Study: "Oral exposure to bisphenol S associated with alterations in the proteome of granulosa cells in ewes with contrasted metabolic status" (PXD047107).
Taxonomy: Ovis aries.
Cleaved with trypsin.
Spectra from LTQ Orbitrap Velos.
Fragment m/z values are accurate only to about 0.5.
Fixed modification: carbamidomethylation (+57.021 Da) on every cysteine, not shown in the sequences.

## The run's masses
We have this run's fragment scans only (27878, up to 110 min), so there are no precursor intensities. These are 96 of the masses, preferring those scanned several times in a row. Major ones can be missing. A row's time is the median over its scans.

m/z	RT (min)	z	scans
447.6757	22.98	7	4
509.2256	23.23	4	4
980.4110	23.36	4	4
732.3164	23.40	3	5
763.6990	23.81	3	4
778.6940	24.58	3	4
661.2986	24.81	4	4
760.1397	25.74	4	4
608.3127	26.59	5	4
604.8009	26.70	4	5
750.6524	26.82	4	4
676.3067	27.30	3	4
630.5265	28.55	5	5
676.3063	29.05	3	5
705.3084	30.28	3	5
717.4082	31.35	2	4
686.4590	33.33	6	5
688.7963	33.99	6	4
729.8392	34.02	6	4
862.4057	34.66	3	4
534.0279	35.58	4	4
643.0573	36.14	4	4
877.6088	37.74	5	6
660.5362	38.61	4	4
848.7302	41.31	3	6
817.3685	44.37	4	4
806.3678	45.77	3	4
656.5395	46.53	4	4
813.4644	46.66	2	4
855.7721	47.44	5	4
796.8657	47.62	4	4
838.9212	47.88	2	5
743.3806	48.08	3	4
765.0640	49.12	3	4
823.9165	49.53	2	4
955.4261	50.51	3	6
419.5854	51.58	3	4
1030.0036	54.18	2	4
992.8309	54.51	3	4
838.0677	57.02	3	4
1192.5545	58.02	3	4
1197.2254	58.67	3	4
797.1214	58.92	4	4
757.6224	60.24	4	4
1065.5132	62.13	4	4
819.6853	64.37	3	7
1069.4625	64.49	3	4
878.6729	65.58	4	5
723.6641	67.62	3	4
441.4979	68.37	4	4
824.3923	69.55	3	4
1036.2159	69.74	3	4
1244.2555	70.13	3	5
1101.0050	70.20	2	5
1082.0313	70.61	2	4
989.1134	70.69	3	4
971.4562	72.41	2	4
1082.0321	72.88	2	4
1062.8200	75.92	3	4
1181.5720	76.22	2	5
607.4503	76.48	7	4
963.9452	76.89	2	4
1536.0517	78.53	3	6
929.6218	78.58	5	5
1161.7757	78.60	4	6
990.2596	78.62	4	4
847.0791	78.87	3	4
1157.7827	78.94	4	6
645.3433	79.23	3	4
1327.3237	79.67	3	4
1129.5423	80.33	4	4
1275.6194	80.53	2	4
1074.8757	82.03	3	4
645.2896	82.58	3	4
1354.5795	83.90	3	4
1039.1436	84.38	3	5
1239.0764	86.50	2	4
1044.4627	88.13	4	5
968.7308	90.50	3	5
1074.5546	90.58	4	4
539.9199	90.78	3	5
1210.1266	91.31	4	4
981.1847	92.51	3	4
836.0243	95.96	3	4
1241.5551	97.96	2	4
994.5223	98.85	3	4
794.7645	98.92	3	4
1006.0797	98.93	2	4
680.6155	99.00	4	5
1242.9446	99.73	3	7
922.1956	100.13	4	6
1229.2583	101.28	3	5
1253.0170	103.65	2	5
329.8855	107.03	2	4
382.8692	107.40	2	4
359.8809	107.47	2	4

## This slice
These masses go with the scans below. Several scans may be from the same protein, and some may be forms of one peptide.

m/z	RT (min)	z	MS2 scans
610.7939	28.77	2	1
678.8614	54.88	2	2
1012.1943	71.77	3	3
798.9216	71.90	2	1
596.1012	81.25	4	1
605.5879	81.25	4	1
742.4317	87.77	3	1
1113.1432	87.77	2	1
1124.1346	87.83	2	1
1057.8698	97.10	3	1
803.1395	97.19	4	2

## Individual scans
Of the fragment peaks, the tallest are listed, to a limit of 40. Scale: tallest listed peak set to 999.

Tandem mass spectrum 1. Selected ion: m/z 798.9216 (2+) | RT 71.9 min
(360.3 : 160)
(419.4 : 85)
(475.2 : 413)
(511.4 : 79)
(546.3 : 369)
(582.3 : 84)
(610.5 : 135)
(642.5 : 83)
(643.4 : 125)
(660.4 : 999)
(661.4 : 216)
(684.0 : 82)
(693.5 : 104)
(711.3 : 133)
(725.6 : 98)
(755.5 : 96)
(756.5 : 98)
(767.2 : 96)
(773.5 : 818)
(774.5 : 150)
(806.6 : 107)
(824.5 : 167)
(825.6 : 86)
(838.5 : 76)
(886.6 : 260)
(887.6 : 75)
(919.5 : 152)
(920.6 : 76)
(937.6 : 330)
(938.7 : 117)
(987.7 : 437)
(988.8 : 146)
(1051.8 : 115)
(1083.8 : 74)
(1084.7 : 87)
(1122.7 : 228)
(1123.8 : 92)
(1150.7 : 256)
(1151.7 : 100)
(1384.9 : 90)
Fragment assignments:
- 360.3: y3 +GQR
- 475.2: y4 +N(+0.98)
- 546.3: y5 +A
- 660.4: y6 +N
- 773.5: y7 +I
- 886.6: y8 +L
- 987.7: y9 +T
- 1150.7: y10 +Y
- 1384.9: y12 +AY
- 610.5: b5
- 711.3: b6 +T
- 824.5: b7 +L
- 937.6: b8 +I
- 1051.8: b9 +N
- 1122.7: b10 +A
- 642.5: y6-H2O
- 643.4: y6-NH3
- 756.5: y7-NH3
- 684.0: y12-H2O²⁺
- 693.5: b6-H2O
- 806.6: b7-H2O
- 919.5: b8-H2O
- 419.4: a4
- 661.4: y6 iso1
- 774.5: y7 iso1
- 825.6: b7 iso1
- 887.6: y8 iso1
- 938.7: b8 iso1
- 988.8: y9 iso1
- 1123.8: b10 iso1
- 1151.7: y10 iso1
Candidate: LVAYYTLINAN(+0.98)GQR (good)
From: a variant or close relative of Complement C3 (JEQ12_016412, A0A836AC75)

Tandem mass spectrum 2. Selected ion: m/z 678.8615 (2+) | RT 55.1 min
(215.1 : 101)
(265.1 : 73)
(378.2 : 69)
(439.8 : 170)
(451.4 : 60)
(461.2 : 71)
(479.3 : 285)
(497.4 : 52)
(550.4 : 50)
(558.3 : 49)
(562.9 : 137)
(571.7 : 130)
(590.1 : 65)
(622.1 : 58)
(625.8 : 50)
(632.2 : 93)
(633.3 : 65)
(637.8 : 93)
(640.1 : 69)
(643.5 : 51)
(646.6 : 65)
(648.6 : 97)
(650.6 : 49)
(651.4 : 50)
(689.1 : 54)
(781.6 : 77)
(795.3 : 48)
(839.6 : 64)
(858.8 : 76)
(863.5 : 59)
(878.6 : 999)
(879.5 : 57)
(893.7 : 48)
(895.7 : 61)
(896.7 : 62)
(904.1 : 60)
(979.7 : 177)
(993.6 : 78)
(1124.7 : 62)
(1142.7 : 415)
Fragment assignments:
- 550.4: y4
- 637.8: y5 +S
- 781.6: y7 +GS
- 878.6: y8 +P
- 439.8: y8²⁺
- 979.7: y9 +T
- 1142.7: y10 +Y
- 571.7: y10²⁺
- 215.1: b2 +TI
- 378.2: b3 +Y
- 479.3: b4 +T
- 1124.7: y10-H2O
- 562.9: y10-H2O²⁺
- 461.2: b4-H2O
- 558.3: b5-H2O
- 879.5: y8 iso1
Candidate: TIYTPGSSVLYR (firm)
From: Complement C3 (JEQ12_016412, A0A836AC75)

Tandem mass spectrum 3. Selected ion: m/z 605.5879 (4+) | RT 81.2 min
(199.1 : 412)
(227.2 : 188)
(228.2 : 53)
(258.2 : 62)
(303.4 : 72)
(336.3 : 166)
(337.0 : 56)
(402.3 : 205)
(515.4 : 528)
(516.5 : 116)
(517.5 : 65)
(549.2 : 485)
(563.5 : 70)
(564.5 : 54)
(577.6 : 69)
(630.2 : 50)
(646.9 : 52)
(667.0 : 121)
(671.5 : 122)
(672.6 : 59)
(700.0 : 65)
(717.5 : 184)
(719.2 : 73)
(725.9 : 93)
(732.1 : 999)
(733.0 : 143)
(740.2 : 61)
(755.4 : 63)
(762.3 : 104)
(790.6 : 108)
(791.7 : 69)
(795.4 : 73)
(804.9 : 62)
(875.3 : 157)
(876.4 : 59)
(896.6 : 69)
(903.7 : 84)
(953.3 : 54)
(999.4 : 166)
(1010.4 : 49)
Fragment assignments:
- 303.4: y2 +KR
- 402.3: y3 +V
- 515.4: y4 +L
- 258.2: y4²⁺
- 671.5: y6 +GV
- 336.3: y6²⁺
- 999.4: y18²⁺
- 732.1: y20³⁺ +PV
- 227.2: b2 +LL
- 875.3: b16²⁺
- 903.7: b17²⁺ +G
- 790.6: b8-H2O
- 199.1: a2
- 516.5: y4 iso1
- 672.6: y6 iso1
- 791.7: b8-H2O iso1
Candidate: LLPVGQTVFISIETPDGVLVKR with a calcium ion in place of two protons (+37.947 Da); the site is not settled (tentative)
From: Complement C3 (JEQ12_016412, A0A836AC75), if the peptide is right

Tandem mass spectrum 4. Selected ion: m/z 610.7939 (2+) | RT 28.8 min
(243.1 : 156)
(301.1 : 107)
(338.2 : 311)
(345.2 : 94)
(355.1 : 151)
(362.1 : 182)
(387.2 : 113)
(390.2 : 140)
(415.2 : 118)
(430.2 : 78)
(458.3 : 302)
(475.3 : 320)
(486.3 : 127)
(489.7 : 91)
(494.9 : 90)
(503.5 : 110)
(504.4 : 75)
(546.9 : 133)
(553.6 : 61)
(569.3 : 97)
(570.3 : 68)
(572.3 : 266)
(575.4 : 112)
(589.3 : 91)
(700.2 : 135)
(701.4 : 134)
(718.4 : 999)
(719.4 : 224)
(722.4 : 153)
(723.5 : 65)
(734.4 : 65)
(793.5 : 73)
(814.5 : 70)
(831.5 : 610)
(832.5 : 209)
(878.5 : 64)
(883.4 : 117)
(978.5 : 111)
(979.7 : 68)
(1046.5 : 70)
Fragment assignments:
- 338.2: y2 +YR
- 475.3: y3 +H
- 589.3: y4 +N
- 718.4: y5 +E
- 831.5: y6 +L
- 978.5: y7 +F
- 489.7: y7²⁺
- 546.9: y8²⁺ +N
- 575.4: y9²⁺ +G
- 243.1: b3 +AGN
- 390.2: b4 +F
- 883.4: b8
- 1046.5: b9 +Y
- 458.3: y3-NH3
- 572.3: y4-NH3
- 814.5: y6-NH3
- 486.3: b5-NH3
- 362.1: a4
- 719.4: y5 iso1
- 832.5: y6 iso1
- 979.7: y7 iso1
Candidate: AGNFLENHYR (firm)
From: a variant or close relative of Complement C3 (JEQ12_016412, A0A836AC75)

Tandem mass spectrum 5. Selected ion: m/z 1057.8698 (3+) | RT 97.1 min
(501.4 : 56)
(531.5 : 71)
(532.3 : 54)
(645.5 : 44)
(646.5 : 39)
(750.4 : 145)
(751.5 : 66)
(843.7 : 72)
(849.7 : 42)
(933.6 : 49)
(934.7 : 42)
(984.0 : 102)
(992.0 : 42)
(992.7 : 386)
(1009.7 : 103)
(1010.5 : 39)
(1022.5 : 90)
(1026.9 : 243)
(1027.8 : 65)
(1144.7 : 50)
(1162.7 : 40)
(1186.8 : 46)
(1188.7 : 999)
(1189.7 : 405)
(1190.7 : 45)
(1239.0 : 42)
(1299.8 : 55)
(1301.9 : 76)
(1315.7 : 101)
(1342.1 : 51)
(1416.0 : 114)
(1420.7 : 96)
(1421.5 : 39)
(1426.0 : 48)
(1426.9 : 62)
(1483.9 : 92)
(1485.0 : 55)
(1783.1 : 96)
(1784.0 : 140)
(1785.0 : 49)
Fragment assignments:
- 750.4: y6
- 849.7: y7 +V
- 1188.7: y10 +PEL
- 1301.9: y11 +I
- 1416.0: y12 +N
- 1186.8: b11
- 1299.8: b12 +L
- 1483.9: b14 +AL
- 992.7: b18²⁺
- 1420.7: b26²⁺
- 1784.0: y15-H2O
- 751.5: y6 iso1
- 1189.7: y10 iso1
- 1485.0: b14 iso1
Candidate: DSLSSHNQFGILALSWNIPELVNM(+15.99)GVWK (good)
From: Complement C3 (JEQ12_016412, A0A836AC75)

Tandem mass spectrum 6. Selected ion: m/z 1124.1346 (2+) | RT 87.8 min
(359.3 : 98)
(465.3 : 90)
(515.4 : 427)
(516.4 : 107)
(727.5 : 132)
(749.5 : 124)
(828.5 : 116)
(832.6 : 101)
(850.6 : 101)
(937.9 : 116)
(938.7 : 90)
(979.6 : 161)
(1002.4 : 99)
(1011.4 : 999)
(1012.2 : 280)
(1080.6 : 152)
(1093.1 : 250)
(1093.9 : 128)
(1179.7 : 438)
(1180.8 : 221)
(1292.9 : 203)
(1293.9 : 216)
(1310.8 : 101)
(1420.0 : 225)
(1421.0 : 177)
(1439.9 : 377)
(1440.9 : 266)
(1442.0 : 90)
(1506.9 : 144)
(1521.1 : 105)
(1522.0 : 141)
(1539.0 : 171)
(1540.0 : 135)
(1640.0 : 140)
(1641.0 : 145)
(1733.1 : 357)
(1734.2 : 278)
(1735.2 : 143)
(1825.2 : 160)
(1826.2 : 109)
Fragment assignments:
- 359.3: y3 +LVK
- 515.4: y5 +GV
- 727.5: y7 +PD
- 828.5: y8 +T
- 979.6: y9 +E(+21.98)
- 1179.7: y11 +SI
- 1292.9: y12 +I
- 1439.9: y13 +F
- 1539.0: y14 +V
- 1640.0: y15 +T
- 1825.2: y17 +GQ
- 1011.4: y19²⁺ +PV
- 1420.0: b13
- 1521.1: b14 +T
- 1733.1: b16 +PD
- 1522.0: y14-NH3
- 1002.4: y19-H2O²⁺
- 516.4: y5 iso1
- 1180.8: y11 iso1
- 1421.0: b13 iso1
- 1440.9: y13 iso1
- 1540.0: y14 iso1
- 1641.0: y15 iso1
- 1734.2: b16 iso1
- 1826.2: y17 iso1
Candidate: LLPVGQTVFISIETPDGVLVK + a sodium ion in place of a proton (+21.982 Da) (site open) (good)
From: Complement C3 (JEQ12_016412, A0A836AC75)

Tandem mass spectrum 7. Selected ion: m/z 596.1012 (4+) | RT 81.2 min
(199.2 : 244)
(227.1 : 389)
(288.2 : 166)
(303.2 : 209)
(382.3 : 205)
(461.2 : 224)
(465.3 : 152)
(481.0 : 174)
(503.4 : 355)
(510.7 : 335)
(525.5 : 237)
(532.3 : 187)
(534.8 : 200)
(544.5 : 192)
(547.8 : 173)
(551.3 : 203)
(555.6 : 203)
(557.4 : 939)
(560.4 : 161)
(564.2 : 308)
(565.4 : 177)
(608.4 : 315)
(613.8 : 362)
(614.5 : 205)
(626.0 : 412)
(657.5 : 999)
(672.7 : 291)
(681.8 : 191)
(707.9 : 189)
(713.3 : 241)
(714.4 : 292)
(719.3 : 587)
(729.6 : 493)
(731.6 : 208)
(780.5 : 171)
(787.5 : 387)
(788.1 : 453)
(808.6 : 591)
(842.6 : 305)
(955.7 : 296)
Fragment assignments:
- 303.2: y2 +KR
- 614.5: y5 +VLV
- 557.4: y10²⁺
- 613.8: y11²⁺ +I
- 657.5: y12²⁺ +S
- 714.4: y13²⁺ +I
- 787.5: y14²⁺ +F
- 525.5: y14³⁺
- 719.3: y20³⁺
- 227.1: b2 +LL
- 608.4: b6
- 808.6: b8 +TV
- 955.7: b9 +F
- 626.0: b12-H2O²⁺
- 199.2: a2
- 780.5: a8
Candidate: LLPVGQTVFISIETPDGVLVKR (good)
From: Complement C3 (JEQ12_016412, A0A836AC75)

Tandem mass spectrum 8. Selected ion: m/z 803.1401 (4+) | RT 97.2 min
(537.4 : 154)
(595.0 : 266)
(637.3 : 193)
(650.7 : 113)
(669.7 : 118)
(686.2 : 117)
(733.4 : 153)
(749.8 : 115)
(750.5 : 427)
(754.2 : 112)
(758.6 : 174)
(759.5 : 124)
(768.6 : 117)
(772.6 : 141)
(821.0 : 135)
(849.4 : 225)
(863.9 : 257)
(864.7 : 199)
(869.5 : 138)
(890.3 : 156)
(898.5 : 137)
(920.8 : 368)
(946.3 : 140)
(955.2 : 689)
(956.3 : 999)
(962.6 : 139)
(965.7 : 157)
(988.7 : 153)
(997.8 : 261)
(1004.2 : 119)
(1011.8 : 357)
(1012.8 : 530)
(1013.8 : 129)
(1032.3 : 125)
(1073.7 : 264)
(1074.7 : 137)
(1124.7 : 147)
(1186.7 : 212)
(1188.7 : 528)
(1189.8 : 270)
Fragment assignments: none
Candidate: unassigned

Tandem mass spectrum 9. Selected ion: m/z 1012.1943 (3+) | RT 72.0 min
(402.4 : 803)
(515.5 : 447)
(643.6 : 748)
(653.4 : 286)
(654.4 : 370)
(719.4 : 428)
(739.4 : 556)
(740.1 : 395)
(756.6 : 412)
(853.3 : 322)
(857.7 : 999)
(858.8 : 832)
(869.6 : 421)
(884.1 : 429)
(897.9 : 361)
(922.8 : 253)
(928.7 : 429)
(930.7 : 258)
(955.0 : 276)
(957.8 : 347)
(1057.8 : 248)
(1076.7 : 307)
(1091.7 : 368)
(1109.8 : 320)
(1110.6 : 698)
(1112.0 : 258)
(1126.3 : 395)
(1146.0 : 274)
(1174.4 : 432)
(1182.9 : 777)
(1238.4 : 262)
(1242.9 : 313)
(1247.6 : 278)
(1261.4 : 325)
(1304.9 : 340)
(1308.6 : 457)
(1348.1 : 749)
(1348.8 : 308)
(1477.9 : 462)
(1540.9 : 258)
Fragment assignments:
- 402.4: y4
- 515.5: y5 +I
- 643.6: y6 +K
- 756.6: y7 +I
- 857.7: y8 +T
- 1057.8: y10 +TV
- 1477.9: y14
- 739.4: y14²⁺
- 897.9: y17²⁺ +SNN(+0.98)
- 955.0: y18²⁺ +N
- 1182.9: y22²⁺
- 1247.6: y23²⁺ +E
- 1348.1: y25²⁺ +SN
- 1238.4: y23-H2O²⁺
- 930.7: y26-H2O³⁺
- 653.4: b6-H2O
- 654.4: b6-NH3
- 1110.6: b10-NH3
- 1540.9: b14-NH3
Candidate: QVLSNENTQLNSNN(+0.98)GYLSTVTIKIPASK (fair); alternatively QVLSNENTQLN(+0.98)SNNGYLSTVTIKIPASK (speculative)
From: Complement C3 (JEQ12_016412, A0A836AC75), if the peptide is right

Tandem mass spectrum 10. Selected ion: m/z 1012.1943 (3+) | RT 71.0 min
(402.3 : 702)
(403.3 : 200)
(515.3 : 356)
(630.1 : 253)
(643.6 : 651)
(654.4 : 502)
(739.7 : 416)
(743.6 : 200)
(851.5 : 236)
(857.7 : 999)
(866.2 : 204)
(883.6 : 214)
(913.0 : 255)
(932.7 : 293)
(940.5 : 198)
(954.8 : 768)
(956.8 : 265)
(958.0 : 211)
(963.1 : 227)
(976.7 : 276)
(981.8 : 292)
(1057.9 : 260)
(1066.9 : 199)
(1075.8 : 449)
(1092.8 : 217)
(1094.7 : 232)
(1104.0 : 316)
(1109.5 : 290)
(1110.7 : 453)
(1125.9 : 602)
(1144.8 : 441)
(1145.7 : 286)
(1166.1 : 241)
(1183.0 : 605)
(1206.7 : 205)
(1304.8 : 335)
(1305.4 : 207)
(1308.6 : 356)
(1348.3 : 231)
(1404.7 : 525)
Fragment assignments:
- 402.3: y4
- 515.3: y5 +I
- 643.6: y6 +K
- 857.7: y8 +TI
- 956.8: y9 +V
- 1057.9: y10 +T
- 1144.8: y11 +S
- 739.7: y14²⁺ +GYL
- 954.8: y18²⁺
- 1125.9: y21²⁺ +TQL
- 1183.0: y22²⁺ +N
- 1404.7: y26²⁺
- 1110.7: b10-NH3
- 403.3: y4 iso1
- 1145.7: y11 iso1
Candidate: QVLSNENTQLNSNN(+0.98)GYLSTVTIKIPASK (fair); alternatively QVLSNENTQLNSN(+0.98)NGYLSTVTIKIPASK (speculative); alternatively QVLSNENTQLN(+0.98)SNNGYLSTVTIKIPASK (speculative)
From: Complement C3 (JEQ12_016412, A0A836AC75)

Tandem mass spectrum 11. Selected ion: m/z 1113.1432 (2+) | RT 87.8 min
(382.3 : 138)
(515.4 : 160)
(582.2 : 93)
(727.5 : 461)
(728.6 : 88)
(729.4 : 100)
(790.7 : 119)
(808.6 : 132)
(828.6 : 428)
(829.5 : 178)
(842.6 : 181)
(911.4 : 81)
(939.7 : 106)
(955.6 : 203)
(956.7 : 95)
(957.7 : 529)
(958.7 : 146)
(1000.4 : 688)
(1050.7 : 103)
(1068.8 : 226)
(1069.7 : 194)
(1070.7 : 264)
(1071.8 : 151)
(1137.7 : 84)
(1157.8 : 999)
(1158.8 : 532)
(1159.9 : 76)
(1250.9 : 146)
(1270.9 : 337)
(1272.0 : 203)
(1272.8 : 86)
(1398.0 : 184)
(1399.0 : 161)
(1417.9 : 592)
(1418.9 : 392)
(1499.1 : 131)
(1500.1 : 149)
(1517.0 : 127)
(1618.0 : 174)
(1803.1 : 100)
Against scan 6, the neutral mass is about 21.98 Da lighter. The peaks in common include scan 6's y5, y7 and y8. Shifted by that mass: that scan's b13 to 1398.0, b14 to 1499.1, y9 to 957.7, y11 to 1157.8, y12 to 1270.9.
Fragment assignments:
- 515.4: y5
- 727.5: y7 +PD
- 828.6: y8 +T
- 957.7: y9 +E
- 1070.7: y10 +I
- 1157.8: y11 +S
- 1270.9: y12 +I
- 1417.9: y13 +F
- 1517.0: y14 +V
- 1618.0: y15 +T
- 1803.1: y17 +GQ
- 1000.4: y19²⁺ +PV
- 808.6: b8
- 955.6: b9 +F
- 1068.8: b10 +I
- 1398.0: b13 +SIE
- 1499.1: b14 +T
- 939.7: y9-H2O
- 790.7: b8-H2O
- 1050.7: b10-H2O
- 1137.7: b11-H2O
- 1250.9: b12-H2O
- 728.6: y7 iso1
- 829.5: y8 iso1
- 956.7: b9 iso1
- 958.7: y9 iso1
- 1069.7: b10 iso1
- 1071.8: y10 iso1
- 1158.8: y11 iso1
- 1272.0: y12 iso1
- 1399.0: b13 iso1
- 1418.9: y13 iso1
Candidate: LLPVGQTVFISIETPDGVLVK (firm)
From: Complement C3 (JEQ12_016412, A0A836AC75)

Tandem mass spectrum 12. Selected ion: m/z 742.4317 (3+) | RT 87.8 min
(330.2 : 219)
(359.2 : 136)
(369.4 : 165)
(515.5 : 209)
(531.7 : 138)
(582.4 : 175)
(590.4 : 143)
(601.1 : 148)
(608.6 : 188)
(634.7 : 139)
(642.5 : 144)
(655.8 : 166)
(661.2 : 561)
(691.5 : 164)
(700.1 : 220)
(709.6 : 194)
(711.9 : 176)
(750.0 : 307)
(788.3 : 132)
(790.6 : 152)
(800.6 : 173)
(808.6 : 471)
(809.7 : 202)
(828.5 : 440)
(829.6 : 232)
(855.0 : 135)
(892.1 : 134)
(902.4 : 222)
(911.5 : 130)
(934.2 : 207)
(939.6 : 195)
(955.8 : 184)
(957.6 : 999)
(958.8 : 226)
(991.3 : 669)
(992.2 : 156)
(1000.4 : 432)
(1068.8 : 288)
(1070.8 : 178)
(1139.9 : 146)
The same neutral mass as scan 11, in a different charge state and at about the same time. Recurring here: that scan's b8, b9, b10, y5, y8, y9, y10 and y19²⁺.
Fragment assignments:
- 359.2: y3 +LVK
- 515.5: y5 +GV
- 828.5: y8 +TPD
- 957.6: y9 +E
- 1070.8: y10 +I
- 902.4: y17²⁺
- 1000.4: y19²⁺ +PV
- 608.6: b6
- 808.6: b8 +TV
- 955.8: b9 +F
- 1068.8: b10 +I
- 750.0: b14²⁺
- 934.2: b18²⁺
- 939.6: y9-H2O
- 691.5: b7-H2O
- 790.6: b8-H2O
- 709.6: b7 or y13²⁺
- 829.6: y8 iso1
- 958.8: y9 iso1
Candidate: LLPVGQTVFISIETPDGVLVK (firm)
From: Complement C3 (JEQ12_016412, A0A836AC75)

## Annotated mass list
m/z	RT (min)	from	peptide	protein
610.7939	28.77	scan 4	AGNFLENHYR	a variant or close relative of Complement C3 (A0A836AC75)
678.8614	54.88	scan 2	TIYTPGSSVLYR	Complement C3 (A0A836AC75)
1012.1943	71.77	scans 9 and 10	QVLSNENTQLNSNN(+0.98)GYLSTVTIKIPASK (site uncertain)	Complement C3 (A0A836AC75)
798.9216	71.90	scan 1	LVAYYTLINAN(+0.98)GQR	a variant or close relative of Complement C3 (A0A836AC75)
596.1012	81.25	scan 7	LLPVGQTVFISIETPDGVLVKR	Complement C3 (A0A836AC75)
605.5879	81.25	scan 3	LLPVGQTVFISIETPDGVLVKR and a calcium ion in place of two protons (+37.947 Da), position not fixed by the fragments (only a guess)	Complement C3 (A0A836AC75), if the peptide is right
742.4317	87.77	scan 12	LLPVGQTVFISIETPDGVLVK	Complement C3 (A0A836AC75)
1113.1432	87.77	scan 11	LLPVGQTVFISIETPDGVLVK	Complement C3 (A0A836AC75)
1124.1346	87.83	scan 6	LLPVGQTVFISIETPDGVLVK and a sodium ion in place of a proton (+21.982 Da), position not fixed by the fragments	Complement C3 (A0A836AC75)
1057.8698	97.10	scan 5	DSLSSHNQFGILALSWNIPELVNM(+15.99)GVWK	Complement C3 (A0A836AC75)
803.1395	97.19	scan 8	no label	-

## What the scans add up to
- Scans 1, 2, 4, 5, 6, 7, 10, 11 and 12: 7 peptides of Complement C3 (JEQ12_016412, A0A836AC75) or of its close relatives. Scans 3 and 9 may belong here too.